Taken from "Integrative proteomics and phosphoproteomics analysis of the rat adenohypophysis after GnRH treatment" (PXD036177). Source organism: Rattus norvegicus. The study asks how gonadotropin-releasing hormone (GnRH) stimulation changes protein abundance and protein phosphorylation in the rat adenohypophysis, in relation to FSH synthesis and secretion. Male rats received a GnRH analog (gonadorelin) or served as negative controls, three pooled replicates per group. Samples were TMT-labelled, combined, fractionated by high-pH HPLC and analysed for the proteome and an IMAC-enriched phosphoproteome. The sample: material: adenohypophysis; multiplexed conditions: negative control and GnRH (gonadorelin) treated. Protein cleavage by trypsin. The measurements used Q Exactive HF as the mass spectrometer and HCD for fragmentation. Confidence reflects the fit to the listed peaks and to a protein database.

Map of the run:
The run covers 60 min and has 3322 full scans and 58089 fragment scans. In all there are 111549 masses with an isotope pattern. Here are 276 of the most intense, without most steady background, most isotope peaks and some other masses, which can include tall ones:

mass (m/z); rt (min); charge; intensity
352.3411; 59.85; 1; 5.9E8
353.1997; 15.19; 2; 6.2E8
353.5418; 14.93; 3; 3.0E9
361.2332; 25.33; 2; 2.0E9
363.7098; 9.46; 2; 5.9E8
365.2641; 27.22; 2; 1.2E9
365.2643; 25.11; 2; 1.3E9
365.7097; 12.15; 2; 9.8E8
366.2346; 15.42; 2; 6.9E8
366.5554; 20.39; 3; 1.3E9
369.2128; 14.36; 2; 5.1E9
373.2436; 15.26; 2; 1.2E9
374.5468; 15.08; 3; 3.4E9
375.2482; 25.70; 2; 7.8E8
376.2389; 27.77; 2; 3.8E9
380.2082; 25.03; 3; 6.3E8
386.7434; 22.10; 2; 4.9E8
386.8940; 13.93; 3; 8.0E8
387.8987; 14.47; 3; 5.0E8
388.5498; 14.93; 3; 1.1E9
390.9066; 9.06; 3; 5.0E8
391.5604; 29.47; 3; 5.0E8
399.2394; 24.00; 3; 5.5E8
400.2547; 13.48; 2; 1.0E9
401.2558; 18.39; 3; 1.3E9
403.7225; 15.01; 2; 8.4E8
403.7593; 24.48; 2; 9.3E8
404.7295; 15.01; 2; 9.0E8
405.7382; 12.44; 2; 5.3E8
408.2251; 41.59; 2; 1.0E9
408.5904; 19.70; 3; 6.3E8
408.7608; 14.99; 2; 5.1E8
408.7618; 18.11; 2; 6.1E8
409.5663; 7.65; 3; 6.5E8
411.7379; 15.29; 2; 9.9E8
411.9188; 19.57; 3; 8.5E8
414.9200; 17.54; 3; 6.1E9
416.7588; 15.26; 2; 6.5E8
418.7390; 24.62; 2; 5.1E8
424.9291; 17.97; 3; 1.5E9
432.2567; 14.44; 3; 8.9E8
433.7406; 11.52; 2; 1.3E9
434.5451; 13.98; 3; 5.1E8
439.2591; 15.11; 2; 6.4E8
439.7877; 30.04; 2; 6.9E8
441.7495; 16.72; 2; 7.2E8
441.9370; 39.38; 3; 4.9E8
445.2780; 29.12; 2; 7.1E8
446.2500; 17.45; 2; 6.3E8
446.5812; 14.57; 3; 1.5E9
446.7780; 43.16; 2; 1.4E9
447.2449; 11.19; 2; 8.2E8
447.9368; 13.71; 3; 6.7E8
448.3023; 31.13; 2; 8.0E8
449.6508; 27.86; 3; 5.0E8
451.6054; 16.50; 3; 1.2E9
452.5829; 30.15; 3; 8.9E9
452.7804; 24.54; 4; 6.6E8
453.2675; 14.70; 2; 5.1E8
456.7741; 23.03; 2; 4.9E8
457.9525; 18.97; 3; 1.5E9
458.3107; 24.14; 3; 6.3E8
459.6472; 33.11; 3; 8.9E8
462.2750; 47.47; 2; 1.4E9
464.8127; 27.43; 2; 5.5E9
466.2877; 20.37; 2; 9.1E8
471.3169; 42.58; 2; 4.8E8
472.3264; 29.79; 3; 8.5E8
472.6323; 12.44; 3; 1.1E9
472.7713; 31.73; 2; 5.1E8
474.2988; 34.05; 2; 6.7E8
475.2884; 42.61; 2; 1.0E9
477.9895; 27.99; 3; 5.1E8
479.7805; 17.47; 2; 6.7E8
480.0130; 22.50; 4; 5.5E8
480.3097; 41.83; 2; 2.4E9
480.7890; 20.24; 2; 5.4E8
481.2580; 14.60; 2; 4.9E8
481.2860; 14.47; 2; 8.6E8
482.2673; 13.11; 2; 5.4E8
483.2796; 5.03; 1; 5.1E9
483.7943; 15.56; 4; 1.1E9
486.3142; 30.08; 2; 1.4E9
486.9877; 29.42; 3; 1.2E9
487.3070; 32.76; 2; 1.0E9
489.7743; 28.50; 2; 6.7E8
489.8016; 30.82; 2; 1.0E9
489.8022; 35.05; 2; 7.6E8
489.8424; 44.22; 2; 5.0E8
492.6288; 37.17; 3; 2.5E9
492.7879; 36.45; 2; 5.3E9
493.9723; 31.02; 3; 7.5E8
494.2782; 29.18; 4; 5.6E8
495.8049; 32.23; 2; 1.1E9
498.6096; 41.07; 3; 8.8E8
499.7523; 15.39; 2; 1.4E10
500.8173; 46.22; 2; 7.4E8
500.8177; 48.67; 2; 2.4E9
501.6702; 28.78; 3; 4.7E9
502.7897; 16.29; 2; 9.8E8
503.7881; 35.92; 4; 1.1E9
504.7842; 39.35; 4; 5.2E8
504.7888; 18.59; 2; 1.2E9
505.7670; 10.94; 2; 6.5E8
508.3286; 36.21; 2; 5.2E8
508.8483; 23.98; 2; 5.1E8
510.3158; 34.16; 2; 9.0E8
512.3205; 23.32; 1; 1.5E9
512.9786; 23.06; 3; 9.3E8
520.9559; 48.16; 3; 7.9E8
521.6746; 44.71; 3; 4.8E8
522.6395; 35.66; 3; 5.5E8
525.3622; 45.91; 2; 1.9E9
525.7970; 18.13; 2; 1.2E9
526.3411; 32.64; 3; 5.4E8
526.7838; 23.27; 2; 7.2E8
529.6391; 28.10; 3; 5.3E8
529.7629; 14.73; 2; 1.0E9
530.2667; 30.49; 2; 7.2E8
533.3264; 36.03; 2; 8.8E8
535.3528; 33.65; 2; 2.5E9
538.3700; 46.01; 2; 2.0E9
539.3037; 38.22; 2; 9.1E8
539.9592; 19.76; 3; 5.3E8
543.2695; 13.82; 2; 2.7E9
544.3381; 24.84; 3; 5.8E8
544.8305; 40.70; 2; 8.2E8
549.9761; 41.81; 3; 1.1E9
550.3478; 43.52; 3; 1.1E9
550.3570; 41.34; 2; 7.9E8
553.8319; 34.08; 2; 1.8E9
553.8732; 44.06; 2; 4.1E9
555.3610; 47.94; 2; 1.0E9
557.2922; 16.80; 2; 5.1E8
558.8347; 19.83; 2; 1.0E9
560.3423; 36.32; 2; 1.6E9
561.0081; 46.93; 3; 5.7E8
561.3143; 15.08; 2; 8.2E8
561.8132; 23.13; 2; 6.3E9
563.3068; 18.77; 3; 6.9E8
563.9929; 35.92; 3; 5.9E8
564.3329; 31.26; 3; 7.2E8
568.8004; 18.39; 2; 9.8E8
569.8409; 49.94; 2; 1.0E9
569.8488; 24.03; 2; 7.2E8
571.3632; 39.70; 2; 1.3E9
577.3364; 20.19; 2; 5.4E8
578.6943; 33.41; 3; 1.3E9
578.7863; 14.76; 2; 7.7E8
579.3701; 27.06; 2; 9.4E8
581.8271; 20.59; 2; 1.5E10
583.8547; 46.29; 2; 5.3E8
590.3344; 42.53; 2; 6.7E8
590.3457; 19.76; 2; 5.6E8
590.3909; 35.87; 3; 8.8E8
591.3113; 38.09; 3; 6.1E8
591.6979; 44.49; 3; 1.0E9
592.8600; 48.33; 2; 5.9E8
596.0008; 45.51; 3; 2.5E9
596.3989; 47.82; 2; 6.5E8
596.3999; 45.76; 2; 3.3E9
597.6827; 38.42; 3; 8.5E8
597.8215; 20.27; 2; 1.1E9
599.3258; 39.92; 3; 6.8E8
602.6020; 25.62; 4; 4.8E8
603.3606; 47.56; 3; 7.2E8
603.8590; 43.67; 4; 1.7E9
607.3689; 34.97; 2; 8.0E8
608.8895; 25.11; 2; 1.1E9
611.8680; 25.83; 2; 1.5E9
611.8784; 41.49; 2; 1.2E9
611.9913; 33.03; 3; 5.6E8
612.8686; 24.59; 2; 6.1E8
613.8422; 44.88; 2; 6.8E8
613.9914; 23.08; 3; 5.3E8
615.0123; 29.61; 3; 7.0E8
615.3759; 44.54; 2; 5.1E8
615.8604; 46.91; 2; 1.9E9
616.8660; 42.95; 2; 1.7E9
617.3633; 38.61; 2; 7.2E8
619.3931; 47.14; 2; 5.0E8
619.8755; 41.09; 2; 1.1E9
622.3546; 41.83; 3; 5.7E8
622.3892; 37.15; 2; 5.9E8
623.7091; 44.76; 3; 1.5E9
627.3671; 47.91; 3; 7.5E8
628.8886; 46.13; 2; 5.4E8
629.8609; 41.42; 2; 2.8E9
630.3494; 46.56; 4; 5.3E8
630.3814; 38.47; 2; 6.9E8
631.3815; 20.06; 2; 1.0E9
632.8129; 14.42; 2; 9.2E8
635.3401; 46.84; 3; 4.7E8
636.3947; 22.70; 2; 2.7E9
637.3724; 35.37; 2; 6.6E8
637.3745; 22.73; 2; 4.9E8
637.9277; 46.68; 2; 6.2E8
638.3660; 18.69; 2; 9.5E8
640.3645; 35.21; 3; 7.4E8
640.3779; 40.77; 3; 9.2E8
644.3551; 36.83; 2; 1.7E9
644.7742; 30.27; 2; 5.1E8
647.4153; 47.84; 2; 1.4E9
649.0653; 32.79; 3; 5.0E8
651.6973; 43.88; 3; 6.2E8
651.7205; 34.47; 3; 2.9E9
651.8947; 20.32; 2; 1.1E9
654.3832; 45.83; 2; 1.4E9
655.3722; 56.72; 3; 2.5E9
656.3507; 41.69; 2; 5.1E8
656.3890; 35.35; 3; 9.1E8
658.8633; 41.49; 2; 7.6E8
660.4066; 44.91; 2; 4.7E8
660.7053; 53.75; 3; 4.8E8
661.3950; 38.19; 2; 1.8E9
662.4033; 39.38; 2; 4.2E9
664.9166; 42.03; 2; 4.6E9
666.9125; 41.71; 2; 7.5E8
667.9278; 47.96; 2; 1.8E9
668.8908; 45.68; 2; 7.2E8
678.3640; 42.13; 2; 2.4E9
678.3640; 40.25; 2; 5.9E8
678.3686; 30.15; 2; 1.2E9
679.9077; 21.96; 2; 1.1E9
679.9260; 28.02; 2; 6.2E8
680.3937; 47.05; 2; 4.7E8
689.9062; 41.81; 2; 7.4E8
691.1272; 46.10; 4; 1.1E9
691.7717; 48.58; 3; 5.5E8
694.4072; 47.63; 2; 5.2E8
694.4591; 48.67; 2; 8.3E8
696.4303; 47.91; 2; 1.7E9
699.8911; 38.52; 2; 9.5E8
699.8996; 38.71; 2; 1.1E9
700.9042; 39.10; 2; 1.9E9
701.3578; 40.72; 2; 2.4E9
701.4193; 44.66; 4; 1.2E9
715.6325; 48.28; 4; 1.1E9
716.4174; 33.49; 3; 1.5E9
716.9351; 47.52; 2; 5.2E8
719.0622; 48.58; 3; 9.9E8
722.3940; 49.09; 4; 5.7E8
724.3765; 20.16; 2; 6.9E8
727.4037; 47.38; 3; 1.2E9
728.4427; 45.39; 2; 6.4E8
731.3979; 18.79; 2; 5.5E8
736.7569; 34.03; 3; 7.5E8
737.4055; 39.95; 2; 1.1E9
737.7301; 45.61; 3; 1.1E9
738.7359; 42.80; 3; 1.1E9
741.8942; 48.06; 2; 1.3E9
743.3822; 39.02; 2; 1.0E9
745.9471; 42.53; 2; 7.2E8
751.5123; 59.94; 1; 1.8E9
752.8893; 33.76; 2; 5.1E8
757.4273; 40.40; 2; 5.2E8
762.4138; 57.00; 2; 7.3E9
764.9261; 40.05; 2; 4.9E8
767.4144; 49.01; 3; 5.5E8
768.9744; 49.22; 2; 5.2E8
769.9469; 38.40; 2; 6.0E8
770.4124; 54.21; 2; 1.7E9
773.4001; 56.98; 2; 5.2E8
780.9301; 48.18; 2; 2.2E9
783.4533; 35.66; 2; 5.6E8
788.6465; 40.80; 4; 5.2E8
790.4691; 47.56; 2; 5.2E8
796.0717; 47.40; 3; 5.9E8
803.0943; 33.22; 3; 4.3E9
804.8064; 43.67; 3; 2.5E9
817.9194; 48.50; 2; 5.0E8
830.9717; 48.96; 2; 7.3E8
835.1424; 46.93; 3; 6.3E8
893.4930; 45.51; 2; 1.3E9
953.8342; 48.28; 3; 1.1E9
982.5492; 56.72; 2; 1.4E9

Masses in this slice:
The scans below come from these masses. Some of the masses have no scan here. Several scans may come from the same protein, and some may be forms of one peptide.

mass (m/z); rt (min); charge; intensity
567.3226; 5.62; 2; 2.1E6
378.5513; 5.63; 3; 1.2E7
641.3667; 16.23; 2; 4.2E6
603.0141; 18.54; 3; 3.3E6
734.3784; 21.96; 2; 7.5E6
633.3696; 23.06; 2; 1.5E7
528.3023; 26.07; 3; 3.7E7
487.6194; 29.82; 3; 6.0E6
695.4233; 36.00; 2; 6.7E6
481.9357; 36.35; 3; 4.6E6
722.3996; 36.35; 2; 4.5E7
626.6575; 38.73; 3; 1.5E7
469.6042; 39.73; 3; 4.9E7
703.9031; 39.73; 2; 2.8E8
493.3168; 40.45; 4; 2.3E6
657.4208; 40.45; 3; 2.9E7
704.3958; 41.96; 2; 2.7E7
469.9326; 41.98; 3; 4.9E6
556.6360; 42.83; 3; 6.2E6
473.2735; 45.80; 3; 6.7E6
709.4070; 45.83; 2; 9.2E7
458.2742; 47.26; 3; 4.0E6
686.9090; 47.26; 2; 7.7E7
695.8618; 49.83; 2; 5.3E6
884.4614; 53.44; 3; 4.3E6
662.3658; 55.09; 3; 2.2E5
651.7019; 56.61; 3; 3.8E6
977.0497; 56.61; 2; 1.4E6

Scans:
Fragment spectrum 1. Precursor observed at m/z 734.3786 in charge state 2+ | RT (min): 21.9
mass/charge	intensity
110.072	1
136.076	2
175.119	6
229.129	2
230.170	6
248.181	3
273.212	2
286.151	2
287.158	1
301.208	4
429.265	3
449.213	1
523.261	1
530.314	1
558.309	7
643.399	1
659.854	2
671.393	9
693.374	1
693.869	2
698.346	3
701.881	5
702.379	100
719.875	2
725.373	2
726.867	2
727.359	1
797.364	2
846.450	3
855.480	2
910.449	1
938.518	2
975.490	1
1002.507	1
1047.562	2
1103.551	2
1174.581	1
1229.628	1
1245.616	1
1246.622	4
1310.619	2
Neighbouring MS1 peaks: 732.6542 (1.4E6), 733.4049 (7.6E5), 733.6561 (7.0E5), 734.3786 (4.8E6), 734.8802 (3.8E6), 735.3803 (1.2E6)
Suggested sequence: [+229.1629]-AQELPSM[+15.9949]YQR (secure)
Identified fragments: {"702.38": "parent-64^2", "671.39": "b4", "558.31": "b3", "230.17": "whole tag", "175.12": "y1", "301.21": "b1", "846.45": "y7-64", "429.27": "b2", "725.37": "parent-18^2", "1103.55": "y9-64", "136.08": "imm. Y", "273.21": "a1", "855.48": "b6", "797.36": "y6", "938.52": "b7-64", "286.15": "y2-17", "530.31": "a3", "643.40": "a4", "910.45": "y7", "975.49": "y8-64", "449.21": "y3-17", "1002.51": "b7"}

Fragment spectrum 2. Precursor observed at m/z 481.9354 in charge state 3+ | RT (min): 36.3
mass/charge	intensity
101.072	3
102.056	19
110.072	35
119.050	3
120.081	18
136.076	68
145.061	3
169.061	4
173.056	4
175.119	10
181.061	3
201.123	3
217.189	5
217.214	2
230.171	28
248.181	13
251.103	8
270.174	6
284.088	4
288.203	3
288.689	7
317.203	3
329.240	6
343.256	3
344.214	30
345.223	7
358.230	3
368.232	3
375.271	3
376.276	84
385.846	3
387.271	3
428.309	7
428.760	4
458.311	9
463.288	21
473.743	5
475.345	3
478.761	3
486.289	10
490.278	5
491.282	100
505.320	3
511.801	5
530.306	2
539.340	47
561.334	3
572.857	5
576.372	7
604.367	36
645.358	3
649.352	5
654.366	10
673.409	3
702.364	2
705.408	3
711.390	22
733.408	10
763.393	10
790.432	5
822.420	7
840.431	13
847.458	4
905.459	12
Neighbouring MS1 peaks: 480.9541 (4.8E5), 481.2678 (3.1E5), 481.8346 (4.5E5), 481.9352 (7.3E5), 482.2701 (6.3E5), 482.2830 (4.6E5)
Suggested sequence: [+229.1629]-NFIEGDYK[+229.1629] (secure)
Identified fragments: {"491.28": "b2", "376.28": "y1", "136.08": "imm. Y", "539.34": "y2", "604.37": "b3", "344.21": "b1", "230.17": "whole tag", "711.39": "y4", "463.29": "a2", "102.06": "imm. E", "120.08": "imm. F", "840.43": "y5", "905.46": "b6", "733.41": "b4", "654.37": "y3", "576.37": "a3", "822.42": "y5-18", "270.17": "y2^2", "790.43": "b5", "173.06": "internal-GD", "145.06": "internal-GD-28"}

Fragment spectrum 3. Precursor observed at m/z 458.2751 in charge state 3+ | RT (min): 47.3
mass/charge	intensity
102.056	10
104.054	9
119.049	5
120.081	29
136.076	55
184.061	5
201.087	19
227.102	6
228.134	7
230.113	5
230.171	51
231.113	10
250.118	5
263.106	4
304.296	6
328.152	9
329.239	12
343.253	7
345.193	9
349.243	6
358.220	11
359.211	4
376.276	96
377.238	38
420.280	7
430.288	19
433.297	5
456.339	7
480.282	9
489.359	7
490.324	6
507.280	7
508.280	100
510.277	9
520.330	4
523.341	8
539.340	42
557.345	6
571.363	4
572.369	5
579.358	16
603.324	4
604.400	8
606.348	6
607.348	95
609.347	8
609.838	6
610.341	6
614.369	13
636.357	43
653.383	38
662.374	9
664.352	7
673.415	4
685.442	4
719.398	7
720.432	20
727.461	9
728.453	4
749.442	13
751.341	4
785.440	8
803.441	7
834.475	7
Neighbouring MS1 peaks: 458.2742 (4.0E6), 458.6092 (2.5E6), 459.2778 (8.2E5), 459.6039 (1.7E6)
Suggested sequence: [+229.1629]-FMVLNYK[+229.1629] (secure)
Identified fragments: {"508.28": "b2", "376.28": "y1", "607.35": "b3", "136.08": "imm. Y", "230.17": "whole tag", "636.36": "y3-17", "539.34": "y2", "377.24": "b1", "653.38": "y3", "120.08": "imm. F", "720.43": "b4", "579.36": "a3", "749.44": "y4-17", "480.28": "a2", "104.05": "imm. M", "834.48": "b5", "228.13": "internal-LN", "349.24": "a1"}

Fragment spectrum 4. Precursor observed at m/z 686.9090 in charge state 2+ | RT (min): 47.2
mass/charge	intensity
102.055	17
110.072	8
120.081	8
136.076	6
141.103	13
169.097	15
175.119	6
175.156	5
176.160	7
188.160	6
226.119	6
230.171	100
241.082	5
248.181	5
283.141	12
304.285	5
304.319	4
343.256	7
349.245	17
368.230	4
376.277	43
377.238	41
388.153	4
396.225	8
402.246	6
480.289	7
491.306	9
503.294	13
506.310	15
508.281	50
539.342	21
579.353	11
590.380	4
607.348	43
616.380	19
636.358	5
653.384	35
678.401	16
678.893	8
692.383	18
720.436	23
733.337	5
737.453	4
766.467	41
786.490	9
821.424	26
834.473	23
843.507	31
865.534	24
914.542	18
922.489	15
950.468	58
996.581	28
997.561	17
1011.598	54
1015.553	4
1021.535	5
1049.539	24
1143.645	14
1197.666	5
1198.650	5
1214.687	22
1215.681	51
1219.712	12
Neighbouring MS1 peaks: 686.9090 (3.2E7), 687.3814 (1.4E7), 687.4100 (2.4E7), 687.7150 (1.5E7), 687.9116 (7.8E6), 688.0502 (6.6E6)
The same neutral mass as scan 3, at another charge and at about the same time. The peaks in common include scan 3's b1, b2, b3, b4, b5, y1, y2 and y3.
Suggested sequence: [+229.1629]-FMVLNYK[+229.1629] (secure)
Identified fragments: {"230.17": "whole tag", "508.28": "b2", "376.28": "y1", "607.35": "b3", "377.24": "b1", "766.47": "y4", "653.38": "y3", "996.58": "y6", "865.53": "y5", "834.47": "b5", "720.44": "b4", "539.34": "y2", "349.25": "a1", "678.40": "parent-17^2", "579.35": "a3", "120.08": "imm. F", "480.29": "a2", "136.08": "imm. Y", "636.36": "y3-17"}
Probably co-isolated: [+229.1629]-LYGEEEVPAGGIITGIGR (3+, m/z 687.38): y1 175.12, y4 402.25, y5 503.29, y6 616.38, b4 692.38, y8 786.49, b5 821.42, y9 843.51, y10 914.54, b6 950.47, y11 1011.60, b7 1049.54

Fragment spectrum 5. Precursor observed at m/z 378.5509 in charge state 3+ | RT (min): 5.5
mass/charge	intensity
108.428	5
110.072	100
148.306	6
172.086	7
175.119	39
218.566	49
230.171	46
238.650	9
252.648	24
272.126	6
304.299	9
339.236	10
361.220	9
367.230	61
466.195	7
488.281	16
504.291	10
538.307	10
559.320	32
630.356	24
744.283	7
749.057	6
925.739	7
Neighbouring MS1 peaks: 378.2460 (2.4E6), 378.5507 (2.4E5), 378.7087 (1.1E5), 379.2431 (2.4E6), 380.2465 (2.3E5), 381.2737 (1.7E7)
Suggested sequence: [+229.1629]-HHAAEALR (secure)
Identified fragments: {"110.07": "imm. H", "367.23": "b1", "230.17": "whole tag", "175.12": "y1", "559.32": "y5", "630.36": "y6", "252.65": "b2^2", "488.28": "y4", "504.29": "b2", "339.24": "a1", "272.13": "internal-AAE"}

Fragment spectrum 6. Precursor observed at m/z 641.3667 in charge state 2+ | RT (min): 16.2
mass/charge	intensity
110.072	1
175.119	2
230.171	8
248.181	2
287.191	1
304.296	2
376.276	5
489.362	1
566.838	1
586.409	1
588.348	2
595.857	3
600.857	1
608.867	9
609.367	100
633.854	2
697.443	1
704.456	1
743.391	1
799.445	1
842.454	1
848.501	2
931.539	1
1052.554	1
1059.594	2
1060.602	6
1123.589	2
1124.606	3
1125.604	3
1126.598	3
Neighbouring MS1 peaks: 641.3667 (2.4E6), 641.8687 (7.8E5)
Suggested sequence: [+229.1629]-GM[+15.9949]GSSQLK[+229.1629] (probable)
Identified fragments: {"609.37": "parent-64^2", "230.17": "whole tag", "376.28": "y1", "848.50": "y6", "287.19": "b1", "489.36": "y2", "931.54": "y7-64", "842.45": "b7-64", "704.46": "y4"}

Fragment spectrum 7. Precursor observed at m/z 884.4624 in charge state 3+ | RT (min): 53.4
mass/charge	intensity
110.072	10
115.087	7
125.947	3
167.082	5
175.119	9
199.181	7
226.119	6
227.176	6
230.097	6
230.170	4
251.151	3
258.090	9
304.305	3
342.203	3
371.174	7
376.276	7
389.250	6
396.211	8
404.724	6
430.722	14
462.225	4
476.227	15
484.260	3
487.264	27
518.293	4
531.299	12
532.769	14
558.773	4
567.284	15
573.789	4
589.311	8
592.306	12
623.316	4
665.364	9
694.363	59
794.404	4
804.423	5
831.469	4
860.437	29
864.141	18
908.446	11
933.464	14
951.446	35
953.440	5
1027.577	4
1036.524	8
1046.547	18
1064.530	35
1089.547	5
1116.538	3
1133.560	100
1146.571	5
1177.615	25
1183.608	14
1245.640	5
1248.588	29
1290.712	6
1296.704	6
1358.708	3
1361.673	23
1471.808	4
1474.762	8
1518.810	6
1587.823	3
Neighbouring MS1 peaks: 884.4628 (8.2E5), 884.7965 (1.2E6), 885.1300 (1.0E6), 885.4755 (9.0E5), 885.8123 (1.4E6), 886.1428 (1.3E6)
Suggested sequence: [+229.1629]-ATEYPC[+57.0215]LLILDPQNEFETLR (secure)
Identified fragments: {"1133.56": "y9", "694.36": "b4", "1064.53": "b7", "951.45": "b6", "1248.59": "y10", "1177.62": "b8", "1361.67": "y11", "567.28": "y9^2", "531.30": "b3", "908.45": "y7", "175.12": "y1", "258.09": "internal-PC[+57.0215]", "665.36": "y5", "1474.76": "y12", "371.17": "internal-PC[+57.0215]L", "199.18": "internal-LL-28", "389.25": "y3", "226.12": "internal-PQ", "1518.81": "b11", "230.10": "internal-PC[+57.0215]-28", "227.18": "internal-LL", "794.40": "y6", "230.17": "whole tag", "558.77": "y9-17^2", "518.29": "y4", "342.20": "internal-ILD", "1116.54": "y9-17", "484.26": "internal-PC[+57.0215]LL"}

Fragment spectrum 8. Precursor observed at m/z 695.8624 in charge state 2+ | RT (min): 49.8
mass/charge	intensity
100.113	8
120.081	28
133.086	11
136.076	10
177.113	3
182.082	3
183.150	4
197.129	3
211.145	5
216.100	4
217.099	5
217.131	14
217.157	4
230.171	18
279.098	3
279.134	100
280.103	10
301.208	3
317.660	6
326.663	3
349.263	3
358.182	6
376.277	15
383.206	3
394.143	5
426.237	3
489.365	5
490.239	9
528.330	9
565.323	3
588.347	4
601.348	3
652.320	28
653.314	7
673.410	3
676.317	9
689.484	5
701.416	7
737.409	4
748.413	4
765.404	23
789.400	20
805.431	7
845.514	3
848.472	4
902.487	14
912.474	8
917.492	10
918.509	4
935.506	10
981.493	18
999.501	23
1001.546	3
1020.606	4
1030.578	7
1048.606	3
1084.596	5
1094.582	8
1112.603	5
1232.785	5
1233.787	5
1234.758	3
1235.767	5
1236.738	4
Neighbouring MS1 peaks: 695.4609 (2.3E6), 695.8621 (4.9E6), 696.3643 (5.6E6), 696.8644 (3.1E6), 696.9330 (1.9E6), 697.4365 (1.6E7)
Suggested sequence: [+229.1629]-TSSM[+15.9949]IFSIPY (secure)
Identified fragments: {"279.13": "y2", "120.08": "imm. F", "652.32": "b4", "765.40": "b5", "999.50": "b7", "981.49": "b7-18", "230.17": "whole tag", "935.51": "b7-64", "136.08": "imm. Y", "1094.58": "b8-18", "912.47": "b6", "211.15": "internal-IP", "737.41": "a5", "848.47": "b6-64", "183.15": "internal-IP-28", "182.08": "y1"}

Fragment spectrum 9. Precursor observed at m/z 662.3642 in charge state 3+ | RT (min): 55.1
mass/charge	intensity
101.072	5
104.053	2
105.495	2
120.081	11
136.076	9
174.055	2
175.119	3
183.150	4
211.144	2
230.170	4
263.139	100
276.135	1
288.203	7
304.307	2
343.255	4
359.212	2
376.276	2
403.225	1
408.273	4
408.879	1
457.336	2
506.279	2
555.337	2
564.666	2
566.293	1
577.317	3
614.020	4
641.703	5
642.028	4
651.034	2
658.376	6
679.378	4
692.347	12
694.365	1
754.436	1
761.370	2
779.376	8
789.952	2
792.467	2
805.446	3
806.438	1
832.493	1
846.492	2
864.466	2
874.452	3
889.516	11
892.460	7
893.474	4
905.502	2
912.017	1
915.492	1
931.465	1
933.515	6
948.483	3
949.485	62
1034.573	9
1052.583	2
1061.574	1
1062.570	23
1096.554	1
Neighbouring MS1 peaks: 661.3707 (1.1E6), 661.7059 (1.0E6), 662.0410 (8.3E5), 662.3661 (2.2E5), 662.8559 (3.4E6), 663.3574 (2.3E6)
Suggested sequence: [+229.1629]-IPW[+31.9898]FQYPIIYDIR (probable)
Identified fragments: {"889.52": "y7", "120.08": "imm. F", "1034.57": "y8-18", "136.08": "imm. Y", "288.20": "y2", "658.38": "b3", "101.07": "imm. Q", "343.26": "b1", "230.17": "whole tag", "679.38": "y5", "805.45": "b4", "175.12": "y1", "792.47": "y6", "1052.58": "y8", "566.29": "y4", "915.49": "b5-18"}

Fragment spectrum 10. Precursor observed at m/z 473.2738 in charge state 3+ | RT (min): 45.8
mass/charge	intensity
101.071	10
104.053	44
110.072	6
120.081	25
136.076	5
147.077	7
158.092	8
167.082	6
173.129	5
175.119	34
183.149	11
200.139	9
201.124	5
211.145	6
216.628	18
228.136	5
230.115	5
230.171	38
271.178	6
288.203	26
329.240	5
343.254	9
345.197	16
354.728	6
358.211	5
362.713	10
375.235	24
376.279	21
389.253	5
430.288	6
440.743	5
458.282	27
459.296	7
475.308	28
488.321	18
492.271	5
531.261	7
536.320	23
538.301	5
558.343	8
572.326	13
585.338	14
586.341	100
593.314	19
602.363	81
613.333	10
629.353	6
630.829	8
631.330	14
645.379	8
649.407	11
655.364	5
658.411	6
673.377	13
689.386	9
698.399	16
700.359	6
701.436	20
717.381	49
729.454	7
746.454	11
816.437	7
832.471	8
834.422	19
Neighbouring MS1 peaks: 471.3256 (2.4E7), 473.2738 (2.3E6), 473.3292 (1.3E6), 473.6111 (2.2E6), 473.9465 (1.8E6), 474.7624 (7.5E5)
Suggested sequence: [+229.1629]-DLQMVNISLR (secure)
Identified fragments: {"586.34": "b3", "602.36": "y5", "717.38": "b4", "104.05": "imm. M", "230.17": "whole tag", "175.12": "y1", "458.28": "b2", "288.20": "y2", "375.24": "y3", "701.44": "y6", "488.32": "y4", "345.20": "b1", "585.34": "y5-17", "101.07": "imm. Q", "200.14": "internal-NI-28", "689.39": "a4", "832.47": "y7", "558.34": "a3", "158.09": "y1-17", "271.18": "y2-17", "430.29": "a2", "700.36": "b4-17", "358.21": "y3-17", "173.13": "internal-IS-28", "201.12": "internal-IS", "228.14": "internal-NI"}
Probably co-isolated: [+229.1629]-VEGGTPLFTLR (3+, m/z 473.61): y3 389.25, y4 536.32, b4 572.33, y5 649.41, b5 673.38, y6 746.45

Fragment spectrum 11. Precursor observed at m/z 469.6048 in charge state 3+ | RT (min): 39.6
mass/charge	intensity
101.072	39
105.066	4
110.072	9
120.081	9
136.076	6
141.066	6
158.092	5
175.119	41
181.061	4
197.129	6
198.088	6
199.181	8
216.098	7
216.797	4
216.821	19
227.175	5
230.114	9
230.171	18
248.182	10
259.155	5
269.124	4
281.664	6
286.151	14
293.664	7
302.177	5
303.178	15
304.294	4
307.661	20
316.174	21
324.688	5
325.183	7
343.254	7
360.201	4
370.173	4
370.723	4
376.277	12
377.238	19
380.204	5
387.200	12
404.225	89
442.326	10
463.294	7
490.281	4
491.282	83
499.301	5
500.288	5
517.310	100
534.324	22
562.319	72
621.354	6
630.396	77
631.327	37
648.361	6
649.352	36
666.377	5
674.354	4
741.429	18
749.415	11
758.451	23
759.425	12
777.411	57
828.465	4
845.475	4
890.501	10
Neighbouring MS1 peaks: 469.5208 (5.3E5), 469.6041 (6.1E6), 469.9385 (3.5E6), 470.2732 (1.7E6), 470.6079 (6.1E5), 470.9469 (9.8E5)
Suggested sequence: [+229.1629]-FNASQLITQR (secure)
Identified fragments: {"517.31": "y4", "404.23": "y3", "491.28": "b2", "630.40": "y5", "562.32": "b3", "777.41": "b5", "175.12": "y1", "101.07": "imm. Q", "649.35": "b4", "758.45": "y6", "534.32": "a3", "377.24": "b1", "230.17": "whole tag", "741.43": "y6-17", "303.18": "y2", "286.15": "y2-17", "387.20": "y3-17", "749.42": "a5", "890.50": "b6", "230.11": "internal-TQ", "120.08": "imm. F", "199.18": "internal-LI-28", "216.10": "internal-SQ", "621.35": "a4", "198.09": "internal-SQ-18", "259.16": "y4^2", "499.30": "y4-18", "500.29": "y4-17", "158.09": "y1-17", "227.18": "internal-LI", "370.72": "y6-18^2", "828.47": "y7-17"}

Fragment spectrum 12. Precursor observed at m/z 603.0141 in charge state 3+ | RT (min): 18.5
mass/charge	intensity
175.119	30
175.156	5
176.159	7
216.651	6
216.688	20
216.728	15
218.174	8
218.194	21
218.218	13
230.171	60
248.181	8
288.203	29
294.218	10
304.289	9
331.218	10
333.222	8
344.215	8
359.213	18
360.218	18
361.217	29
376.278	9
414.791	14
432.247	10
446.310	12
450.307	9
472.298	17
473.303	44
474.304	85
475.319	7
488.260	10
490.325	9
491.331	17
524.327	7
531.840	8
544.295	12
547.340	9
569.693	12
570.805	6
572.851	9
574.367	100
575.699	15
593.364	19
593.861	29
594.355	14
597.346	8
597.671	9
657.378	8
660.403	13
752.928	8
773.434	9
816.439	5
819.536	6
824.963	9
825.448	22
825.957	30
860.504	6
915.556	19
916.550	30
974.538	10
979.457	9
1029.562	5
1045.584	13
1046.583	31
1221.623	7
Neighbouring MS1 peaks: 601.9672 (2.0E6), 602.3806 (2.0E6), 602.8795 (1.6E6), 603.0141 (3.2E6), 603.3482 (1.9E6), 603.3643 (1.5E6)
Suggested sequence: [+229.1629]-K[+229.1629]LQAYQEGQQR (probable)
Identified fragments: {"230.17": "whole tag", "175.12": "y1", "414.79": "b3^2", "660.40": "b7^2", "488.26": "y4", "294.22": "b1^2", "450.31": "b4^2", "979.46": "y8", "752.93": "b9^2", "531.84": "b5^2", "597.35": "parent-17^3"}
Probably co-isolated: [+229.1629]-NAEIGNK[+229.1629] (2+, m/z 602.36): y1 376.28, b3 544.30, y3 547.34, b4 657.38, y6 860.50

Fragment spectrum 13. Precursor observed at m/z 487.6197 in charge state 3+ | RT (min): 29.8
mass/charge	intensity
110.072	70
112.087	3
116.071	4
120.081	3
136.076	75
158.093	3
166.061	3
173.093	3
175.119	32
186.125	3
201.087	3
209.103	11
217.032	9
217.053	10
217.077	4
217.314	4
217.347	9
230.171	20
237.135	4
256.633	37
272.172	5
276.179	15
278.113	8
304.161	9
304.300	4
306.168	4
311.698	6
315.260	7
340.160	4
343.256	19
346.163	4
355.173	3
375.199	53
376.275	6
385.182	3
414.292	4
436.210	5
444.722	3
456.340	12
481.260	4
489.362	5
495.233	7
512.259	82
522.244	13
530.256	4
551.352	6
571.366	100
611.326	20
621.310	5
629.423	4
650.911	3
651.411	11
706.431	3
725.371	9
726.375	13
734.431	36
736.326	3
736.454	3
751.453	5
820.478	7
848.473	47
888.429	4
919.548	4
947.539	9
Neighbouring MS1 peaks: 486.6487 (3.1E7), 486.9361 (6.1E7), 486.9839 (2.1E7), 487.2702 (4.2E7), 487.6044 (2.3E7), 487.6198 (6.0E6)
Suggested sequence: [+229.1629]-LAHALPVEEPR (secure)
Identified fragments: {"110.07": "imm. H", "175.12": "y1", "230.17": "whole tag", "343.26": "b1", "276.18": "b3^2", "726.38": "y6", "315.26": "a1", "551.35": "b3", "311.70": "b4^2", "272.17": "y2", "414.29": "b2", "530.26": "y4", "112.09": "imm. R-17", "158.09": "y1-17"}

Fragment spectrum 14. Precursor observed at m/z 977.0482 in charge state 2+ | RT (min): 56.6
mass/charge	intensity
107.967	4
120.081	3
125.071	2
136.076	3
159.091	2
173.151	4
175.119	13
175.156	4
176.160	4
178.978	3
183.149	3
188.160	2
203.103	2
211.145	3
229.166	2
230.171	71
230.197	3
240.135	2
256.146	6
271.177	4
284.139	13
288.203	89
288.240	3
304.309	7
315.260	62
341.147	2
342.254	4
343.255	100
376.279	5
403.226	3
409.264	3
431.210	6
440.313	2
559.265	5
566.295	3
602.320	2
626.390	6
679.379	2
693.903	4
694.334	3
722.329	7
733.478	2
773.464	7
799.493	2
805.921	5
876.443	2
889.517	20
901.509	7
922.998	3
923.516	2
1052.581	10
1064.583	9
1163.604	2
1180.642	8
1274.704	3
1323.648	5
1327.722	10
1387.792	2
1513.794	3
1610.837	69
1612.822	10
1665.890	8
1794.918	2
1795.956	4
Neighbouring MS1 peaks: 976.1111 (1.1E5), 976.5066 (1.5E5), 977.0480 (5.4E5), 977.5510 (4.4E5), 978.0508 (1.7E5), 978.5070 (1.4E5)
Compared with scan 9, this peptide measures about 31.99 Da lighter. Shared peaks include that scan's b1, y1, y2, y4, y5, y7 and y8. Moved by the same mass: that scan's b3 to 626.39, b4 to 773.46.
Suggested sequence: [+229.1629]-IPWFQYPIIYDIR (secure)
Identified fragments: {"343.26": "b1", "288.20": "y2", "230.17": "whole tag", "1610.84": "y12", "315.26": "a1", "889.52": "y7", "284.14": "internal-PW", "175.12": "y1", "1327.72": "y10", "1052.58": "y8", "1064.58": "b6", "1180.64": "y9", "1665.89": "b11", "901.51": "b5", "722.33": "internal-PWFQY", "773.46": "b4", "256.15": "internal-PW-28", "431.21": "internal-PWF", "626.39": "b3", "559.27": "internal-PWFQ", "805.92": "y12^2", "271.18": "y2-17", "566.30": "y4", "136.08": "imm. Y", "1274.70": "b8", "403.23": "y3", "120.08": "imm. F", "1513.79": "y11", "183.15": "internal-PI-28", "211.15": "internal-PI", "679.38": "y5", "159.09": "imm. W", "602.32": "internal-PIIYD", "440.31": "b2", "1387.79": "b9", "1163.60": "y9-17"}

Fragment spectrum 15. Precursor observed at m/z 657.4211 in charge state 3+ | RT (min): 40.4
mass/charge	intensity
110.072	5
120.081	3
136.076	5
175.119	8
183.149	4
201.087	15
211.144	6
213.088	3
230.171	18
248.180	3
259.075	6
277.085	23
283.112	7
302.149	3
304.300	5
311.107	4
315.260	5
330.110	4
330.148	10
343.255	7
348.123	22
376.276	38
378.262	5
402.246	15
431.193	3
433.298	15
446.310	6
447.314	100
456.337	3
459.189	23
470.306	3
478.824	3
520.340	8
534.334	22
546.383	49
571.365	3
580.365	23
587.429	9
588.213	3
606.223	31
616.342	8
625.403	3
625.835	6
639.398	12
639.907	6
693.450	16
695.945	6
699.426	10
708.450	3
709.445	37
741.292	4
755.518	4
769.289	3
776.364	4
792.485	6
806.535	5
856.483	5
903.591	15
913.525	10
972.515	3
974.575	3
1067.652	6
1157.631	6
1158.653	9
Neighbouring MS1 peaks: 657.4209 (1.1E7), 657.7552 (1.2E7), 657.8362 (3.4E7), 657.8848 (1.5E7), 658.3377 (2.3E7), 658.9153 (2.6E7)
Suggested sequence: [+229.1629]-K[+229.1629]PAPSQPLLFGK[+229.1629] (secure)
Identified fragments: {"376.28": "y1", "580.37": "y3", "534.33": "b6^2", "230.17": "whole tag", "693.45": "y4", "903.59": "y6", "433.30": "y2", "639.40": "b8^2", "587.43": "b1", "1067.65": "b6", "695.95": "b9^2", "806.54": "y5", "378.26": "b3^2", "755.52": "b3", "470.31": "b5^2", "120.08": "imm. F"}
Probably co-isolated: [+229.1629]-LLQDVDINR (2+, m/z 657.88): y1 175.12, y3 402.25, b2 456.34, y5 616.34, b4 699.43, b6 913.53, y8 972.52

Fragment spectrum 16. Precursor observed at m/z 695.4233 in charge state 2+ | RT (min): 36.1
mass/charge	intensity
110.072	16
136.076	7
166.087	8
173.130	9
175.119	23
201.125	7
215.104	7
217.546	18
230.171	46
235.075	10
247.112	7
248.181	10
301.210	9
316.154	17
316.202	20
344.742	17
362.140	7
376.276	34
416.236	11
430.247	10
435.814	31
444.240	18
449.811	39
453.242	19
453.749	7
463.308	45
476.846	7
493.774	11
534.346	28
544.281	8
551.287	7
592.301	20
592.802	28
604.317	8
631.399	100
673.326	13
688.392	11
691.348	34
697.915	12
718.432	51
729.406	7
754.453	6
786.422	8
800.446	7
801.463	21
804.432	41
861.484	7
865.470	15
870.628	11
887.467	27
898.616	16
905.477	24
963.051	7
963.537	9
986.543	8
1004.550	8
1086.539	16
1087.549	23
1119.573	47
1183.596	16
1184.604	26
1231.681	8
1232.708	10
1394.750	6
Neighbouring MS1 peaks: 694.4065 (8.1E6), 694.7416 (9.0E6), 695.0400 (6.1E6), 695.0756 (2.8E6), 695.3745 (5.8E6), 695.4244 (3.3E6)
Suggested sequence: [+229.1629]-AEVAEALTK[+229.1629] (probable)
Identified fragments: {"230.17": "whole tag", "376.28": "y1", "430.25": "b2", "301.21": "b1", "729.41": "b5", "800.45": "b6"}
Probably co-isolated: [+229.1629]-ADTSSLTVDVM[+15.9949]SPASK[+229.1629] (3+, m/z 695.04): b2 416.24, y2 463.31, y3 534.35, b4 604.32, y4 631.40, b5 691.35, y5 718.43, b6 804.43, y6 865.47, b8 1004.55

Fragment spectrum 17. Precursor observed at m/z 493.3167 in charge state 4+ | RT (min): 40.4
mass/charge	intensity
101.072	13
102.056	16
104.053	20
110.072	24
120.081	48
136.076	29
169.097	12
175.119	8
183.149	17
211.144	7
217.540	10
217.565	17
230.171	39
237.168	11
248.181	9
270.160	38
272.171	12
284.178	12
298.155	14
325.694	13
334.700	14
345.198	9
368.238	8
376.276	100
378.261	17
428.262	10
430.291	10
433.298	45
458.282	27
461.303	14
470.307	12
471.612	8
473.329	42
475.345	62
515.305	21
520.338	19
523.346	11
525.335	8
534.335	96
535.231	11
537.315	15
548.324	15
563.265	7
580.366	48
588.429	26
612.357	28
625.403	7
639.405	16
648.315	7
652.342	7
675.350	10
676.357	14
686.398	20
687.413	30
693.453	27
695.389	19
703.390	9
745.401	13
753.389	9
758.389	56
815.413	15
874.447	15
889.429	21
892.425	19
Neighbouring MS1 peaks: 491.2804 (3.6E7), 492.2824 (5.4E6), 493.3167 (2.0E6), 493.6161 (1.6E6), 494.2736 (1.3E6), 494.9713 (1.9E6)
Same neutral mass as scan 15, at another charge and at about the same time. Recurring here: that scan's b3^2, b5^2, b6^2, b8^2, y1, y2, y3 and y4.
Suggested sequence: [+229.1629]-K[+229.1629]PAPSQPLLFGK[+229.1629] (secure)
Identified fragments: {"376.28": "y1", "534.34": "b6^2", "580.37": "y3", "120.08": "imm. F", "433.30": "y2", "230.17": "whole tag", "693.45": "y4", "378.26": "b3^2", "639.41": "b8^2", "461.30": "b5-18^2", "101.07": "imm. Q", "470.31": "b5^2", "525.34": "b6-18^2"}

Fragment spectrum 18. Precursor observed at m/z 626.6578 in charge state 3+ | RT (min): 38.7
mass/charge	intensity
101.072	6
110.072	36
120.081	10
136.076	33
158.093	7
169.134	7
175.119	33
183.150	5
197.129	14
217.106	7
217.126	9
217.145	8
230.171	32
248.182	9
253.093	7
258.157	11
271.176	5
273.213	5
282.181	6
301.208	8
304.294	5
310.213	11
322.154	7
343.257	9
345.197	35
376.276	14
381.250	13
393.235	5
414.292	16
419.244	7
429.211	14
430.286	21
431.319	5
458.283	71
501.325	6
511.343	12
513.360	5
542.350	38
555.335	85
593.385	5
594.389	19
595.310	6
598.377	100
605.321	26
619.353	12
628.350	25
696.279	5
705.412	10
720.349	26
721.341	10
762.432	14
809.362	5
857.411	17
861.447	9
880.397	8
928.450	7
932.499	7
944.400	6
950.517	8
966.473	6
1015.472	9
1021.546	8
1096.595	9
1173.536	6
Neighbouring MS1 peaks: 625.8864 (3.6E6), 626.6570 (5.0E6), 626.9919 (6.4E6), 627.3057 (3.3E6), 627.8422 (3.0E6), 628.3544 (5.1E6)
Suggested sequence: [+229.1629]-AIQYGTSAHDWMLR (secure)
Identified fragments: {"542.35": "b3", "110.07": "imm. H", "136.08": "imm. Y", "175.12": "y1", "230.17": "whole tag", "605.32": "y4", "720.35": "y5", "857.41": "y6", "414.29": "b2", "762.43": "b5", "429.21": "y6^2", "705.41": "b4", "1015.47": "y8", "950.52": "b7", "1021.55": "b8", "301.21": "b1", "419.24": "y3", "928.45": "y7", "158.09": "y1-17", "932.50": "b7-18", "101.07": "imm. Q", "1173.54": "y10", "273.21": "a1", "271.18": "y2-17"}

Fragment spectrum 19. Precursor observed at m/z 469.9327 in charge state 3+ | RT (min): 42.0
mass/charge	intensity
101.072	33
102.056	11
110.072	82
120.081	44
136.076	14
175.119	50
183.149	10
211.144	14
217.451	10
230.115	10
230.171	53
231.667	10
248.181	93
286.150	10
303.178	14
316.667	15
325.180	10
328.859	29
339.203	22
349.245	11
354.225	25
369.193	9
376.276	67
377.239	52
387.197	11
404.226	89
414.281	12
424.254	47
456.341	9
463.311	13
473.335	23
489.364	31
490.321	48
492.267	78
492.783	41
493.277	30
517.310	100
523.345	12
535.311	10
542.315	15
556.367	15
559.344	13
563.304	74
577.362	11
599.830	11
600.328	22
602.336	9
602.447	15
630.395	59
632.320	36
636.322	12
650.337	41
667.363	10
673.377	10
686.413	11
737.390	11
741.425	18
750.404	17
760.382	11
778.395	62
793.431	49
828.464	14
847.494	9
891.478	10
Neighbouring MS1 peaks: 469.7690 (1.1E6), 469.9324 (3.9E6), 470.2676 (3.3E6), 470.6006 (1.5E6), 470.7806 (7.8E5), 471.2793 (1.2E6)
Against scan 11, this peptide measures about 0.98 Da heavier. Recurring here: that scan's b1, y1, y2, y3, y4 and y5. Shifted by that mass: that scan's b2 to 492.27, b3 to 563.30, b4 to 650.34, b5 to 778.40, b6 to 891.48.
Suggested sequence: [+229.1629]-FN[+0.9840]ASQLITQR (secure)
Identified fragments: {"517.31": "y4", "404.23": "y3", "492.27": "b2", "563.30": "b3", "778.40": "b5", "630.40": "y5", "230.17": "whole tag", "377.24": "b1", "175.12": "y1", "120.08": "imm. F", "650.34": "b4", "632.32": "b4-18", "101.07": "imm. Q", "741.43": "y6-17", "750.40": "a5", "828.46": "y7-17", "303.18": "y2", "387.20": "y3-17", "760.38": "b5-18", "349.25": "a1", "891.48": "b6", "230.12": "internal-TQ", "286.15": "y2-17", "535.31": "a3"}

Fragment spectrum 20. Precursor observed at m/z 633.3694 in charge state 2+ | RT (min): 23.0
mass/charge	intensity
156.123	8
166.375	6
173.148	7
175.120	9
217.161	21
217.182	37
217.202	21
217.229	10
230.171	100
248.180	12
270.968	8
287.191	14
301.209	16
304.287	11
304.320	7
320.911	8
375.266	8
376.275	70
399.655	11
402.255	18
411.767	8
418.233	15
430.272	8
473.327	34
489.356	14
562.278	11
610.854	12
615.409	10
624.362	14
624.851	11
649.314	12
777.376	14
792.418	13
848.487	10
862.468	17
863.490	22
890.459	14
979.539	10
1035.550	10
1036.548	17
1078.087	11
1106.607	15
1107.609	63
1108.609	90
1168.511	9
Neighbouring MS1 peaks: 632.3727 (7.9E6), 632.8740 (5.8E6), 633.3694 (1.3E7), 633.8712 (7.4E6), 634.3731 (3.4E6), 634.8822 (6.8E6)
Compared with scan 6, this peptide measures about 15.99 Da lighter. Shared peaks include scan 6's b1, y1, y2 and y6.
Suggested sequence: [+229.1629]-GMGSSQLK[+229.1629] (secure)
Identified fragments: {"230.17": "whole tag", "376.28": "y1", "862.47": "a7", "418.23": "b2", "777.38": "b6", "624.36": "parent-18^2", "287.19": "b1", "489.36": "y2", "890.46": "b7", "649.31": "b5", "562.28": "b4", "624.85": "parent-17^2", "848.49": "y6", "979.54": "y7"}

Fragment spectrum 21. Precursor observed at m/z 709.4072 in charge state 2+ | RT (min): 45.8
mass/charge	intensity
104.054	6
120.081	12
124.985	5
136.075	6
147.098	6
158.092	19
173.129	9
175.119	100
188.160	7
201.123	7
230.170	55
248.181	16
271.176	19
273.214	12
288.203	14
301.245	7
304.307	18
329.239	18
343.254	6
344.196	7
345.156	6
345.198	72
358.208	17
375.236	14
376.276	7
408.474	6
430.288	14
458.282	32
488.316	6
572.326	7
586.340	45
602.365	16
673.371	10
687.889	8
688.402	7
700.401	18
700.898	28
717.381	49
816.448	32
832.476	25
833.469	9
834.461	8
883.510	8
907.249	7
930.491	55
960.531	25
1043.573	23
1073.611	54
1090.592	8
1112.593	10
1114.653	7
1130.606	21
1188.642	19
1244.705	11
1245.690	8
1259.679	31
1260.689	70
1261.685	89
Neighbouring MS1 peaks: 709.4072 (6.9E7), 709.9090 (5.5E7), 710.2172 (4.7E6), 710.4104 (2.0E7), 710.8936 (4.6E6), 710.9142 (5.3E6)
Same neutral mass as scan 10, in a different charge state and at about the same time. Shared peaks include scan 10's b3, b4, y1, y2, y3, y4, y5 and y7.
Suggested sequence: [+229.1629]-DLQMVNISLR (secure)
Identified fragments: {"175.12": "y1", "345.20": "b1", "930.49": "b6", "230.17": "whole tag", "1073.61": "y9", "717.38": "b4", "586.34": "b3", "816.45": "b5", "458.28": "b2", "700.90": "parent-17^2", "960.53": "y8", "832.48": "y7", "1043.57": "b7", "1130.61": "b8", "158.09": "y1-17", "271.18": "y2-17", "700.40": "parent-18^2", "358.21": "y3-17", "602.37": "y5", "288.20": "y2", "375.24": "y3", "430.29": "a2", "1112.59": "b8-18", "173.13": "internal-IS-28", "201.12": "internal-IS", "104.05": "imm. M", "488.32": "y4"}
Probably co-isolated: [+229.1629]-VEGGTPLFTLR (2+, m/z 709.92): b4 572.33, b5 673.37, b7 883.51, y10 1090.59, b10 1244.71

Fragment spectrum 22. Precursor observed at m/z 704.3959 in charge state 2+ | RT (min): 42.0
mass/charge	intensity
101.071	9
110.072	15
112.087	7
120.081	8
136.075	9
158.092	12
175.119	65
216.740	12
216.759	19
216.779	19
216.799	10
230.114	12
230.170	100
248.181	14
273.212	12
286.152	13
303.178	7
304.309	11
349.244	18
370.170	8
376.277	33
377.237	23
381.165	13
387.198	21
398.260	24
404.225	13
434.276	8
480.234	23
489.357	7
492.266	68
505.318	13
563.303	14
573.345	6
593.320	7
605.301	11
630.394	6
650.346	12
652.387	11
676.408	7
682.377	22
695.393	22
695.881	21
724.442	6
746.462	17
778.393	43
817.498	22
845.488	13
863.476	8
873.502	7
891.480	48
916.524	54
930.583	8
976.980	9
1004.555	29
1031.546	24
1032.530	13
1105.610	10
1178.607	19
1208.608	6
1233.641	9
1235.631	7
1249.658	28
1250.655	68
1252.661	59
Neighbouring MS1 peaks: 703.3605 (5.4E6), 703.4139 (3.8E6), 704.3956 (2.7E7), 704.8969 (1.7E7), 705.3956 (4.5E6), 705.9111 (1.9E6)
The same neutral mass as scan 19, in a different charge state and at about the same time. Recurring here: that scan's b2, b3, b5, b6, y1, y2, y3 and y5.
Suggested sequence: [+229.1629]-FN[+0.9840]ASQLITQR (secure)
Identified fragments: {"230.17": "whole tag", "492.27": "b2", "175.12": "y1", "916.52": "y8", "891.48": "b6", "778.39": "b5", "1004.56": "b7", "1031.55": "y9", "377.24": "b1", "695.39": "parent-18^2", "695.88": "parent-17^2", "387.20": "y3-17", "349.24": "a1", "563.30": "b3", "286.15": "y2-17", "404.23": "y3", "845.49": "y7", "158.09": "y1-17", "230.11": "internal-TQ", "1105.61": "b8", "101.07": "imm. Q", "120.08": "imm. F", "303.18": "y2", "112.09": "imm. R-17", "630.39": "y5"}

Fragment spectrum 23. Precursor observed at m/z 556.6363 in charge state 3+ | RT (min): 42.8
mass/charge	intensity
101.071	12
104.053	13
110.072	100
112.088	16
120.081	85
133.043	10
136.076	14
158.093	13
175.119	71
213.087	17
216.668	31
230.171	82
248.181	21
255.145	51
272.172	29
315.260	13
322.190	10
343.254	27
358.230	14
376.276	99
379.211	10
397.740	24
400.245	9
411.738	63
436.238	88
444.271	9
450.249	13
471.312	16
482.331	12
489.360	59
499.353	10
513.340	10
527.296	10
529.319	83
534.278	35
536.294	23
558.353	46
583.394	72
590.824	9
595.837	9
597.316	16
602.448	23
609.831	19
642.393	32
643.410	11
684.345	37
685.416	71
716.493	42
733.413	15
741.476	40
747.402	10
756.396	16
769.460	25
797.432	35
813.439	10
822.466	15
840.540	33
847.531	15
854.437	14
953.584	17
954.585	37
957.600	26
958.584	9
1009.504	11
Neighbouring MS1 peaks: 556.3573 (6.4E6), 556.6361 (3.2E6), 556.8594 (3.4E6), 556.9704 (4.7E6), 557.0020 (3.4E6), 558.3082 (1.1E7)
Suggested sequence: [+229.1629]-RLC[+57.0215]PDISFFQR (probable); or [+229.1629]-LRC[+57.0215]PDISFFQR (outside chance)
Identified fragments, taking the likeliest candidate: {"436.24": "b5^2", "120.08": "imm. F", "230.17": "whole tag", "175.12": "y1", "684.35": "y5", "797.43": "y6", "536.29": "b7^2", "609.83": "b8^2", "597.32": "y4", "112.09": "imm. R-17", "854.44": "b5-17", "450.25": "y3", "158.09": "y1-17", "482.33": "b2-17", "101.07": "imm. Q", "1009.50": "y8", "747.40": "b10^2", "527.30": "b7-18^2", "133.04": "imm. C(cam)", "499.35": "b2"}
Probably co-isolated: [+229.1629]-LADIVVPR (2+, m/z 556.36): y2 272.17, b3 529.32, y5 583.39, b5 741.48, y7 769.46, b6 840.54

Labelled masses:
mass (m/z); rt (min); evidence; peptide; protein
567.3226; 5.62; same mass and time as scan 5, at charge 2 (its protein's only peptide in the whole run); [+229.1629]-HHAAEALR; Eef1d (or a close relative) (rests on one peptide)
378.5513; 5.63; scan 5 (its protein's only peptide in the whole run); [+229.1629]-HHAAEALR; Eef1d (or a close relative) (rests on one peptide)
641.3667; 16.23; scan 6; [+229.1629]-GM[+15.9949]GSSQLK[+229.1629]; Ccs
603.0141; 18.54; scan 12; [+229.1629]-K[+229.1629]LQAYQEGQQR; Crocc
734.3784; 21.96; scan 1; [+229.1629]-AQELPSM[+15.9949]YQR; Phb2
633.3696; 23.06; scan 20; [+229.1629]-GMGSSQLK[+229.1629]; Ccs
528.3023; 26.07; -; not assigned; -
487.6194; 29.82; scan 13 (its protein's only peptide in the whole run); [+229.1629]-LAHALPVEEPR; Mnt (rests on one peptide)
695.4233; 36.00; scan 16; [+229.1629]-AEVAEALTK[+229.1629]; Crocc
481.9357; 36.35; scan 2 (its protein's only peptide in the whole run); [+229.1629]-NFIEGDYK[+229.1629]; Sh3glb1 (rests on one peptide)
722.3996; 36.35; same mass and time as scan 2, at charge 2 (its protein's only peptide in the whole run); [+229.1629]-NFIEGDYK[+229.1629]; Sh3glb1 (rests on one peptide)
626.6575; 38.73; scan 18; [+229.1629]-AIQYGTSAHDWMLR; Bcat2
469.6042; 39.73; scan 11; [+229.1629]-FNASQLITQR; Phb2
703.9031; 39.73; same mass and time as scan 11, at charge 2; [+229.1629]-FNASQLITQR; Phb2
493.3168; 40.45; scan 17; [+229.1629]-K[+229.1629]PAPSQPLLFGK[+229.1629]; Bcat2
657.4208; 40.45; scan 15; [+229.1629]-K[+229.1629]PAPSQPLLFGK[+229.1629]; Bcat2
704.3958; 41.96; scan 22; [+229.1629]-FN[+0.9840]ASQLITQR; Phb2
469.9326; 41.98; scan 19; [+229.1629]-FN[+0.9840]ASQLITQR; Phb2
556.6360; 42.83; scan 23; [+229.1629]-RLC[+57.0215]PDISFFQR; Tbc1d13
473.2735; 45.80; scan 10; [+229.1629]-DLQMVNISLR; Phb2
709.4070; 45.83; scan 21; [+229.1629]-DLQMVNISLR; Phb2
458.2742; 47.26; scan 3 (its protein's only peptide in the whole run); [+229.1629]-FMVLNYK[+229.1629]; Ptgr2 (rests on one peptide)
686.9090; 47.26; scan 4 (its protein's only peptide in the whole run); [+229.1629]-FMVLNYK[+229.1629]; Ptgr2 (rests on one peptide)
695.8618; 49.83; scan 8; [+229.1629]-TSSM[+15.9949]IFSIPY; Fahd1
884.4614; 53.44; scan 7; [+229.1629]-ATEYPC[+57.0215]LLILDPQNEFETLR; Tbc1d13
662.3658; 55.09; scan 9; [+229.1629]-IPW[+31.9898]FQYPIIYDIR; Phb2
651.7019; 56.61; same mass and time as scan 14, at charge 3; [+229.1629]-IPWFQYPIIYDIR; Phb2
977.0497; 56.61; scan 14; [+229.1629]-IPWFQYPIIYDIR; Phb2

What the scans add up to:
- Scans 1, 9, 10, 11, 14, 19, 21 and 22: 4 peptides of Prohibitin-2 (Phb2, Q5XIH7). These scans cover residues 72-84, 98-107, 114-123 and 148-157 of its 299 residues.
- Scans 7 and 23: 2 peptides of TBC1 domain family, member 13 (Tbc1d13, A0ABK0LAM5). These scans cover residues 190-220 of its 461 residues.
- Scans 12 and 16: 2 peptides of Ciliary rootlet coiled-coil, rootletin (Crocc, A0A8I5ZN13). These scans cover residues 160-170 and 706-714 of its 2015 residues.
- Scans 15, 17 and 18: 2 peptides of Branched-chain-amino-acid aminotransferase, mitochondrial (Bcat2, O35854). These scans cover residues 48-59 and 379-392 of its 393 residues.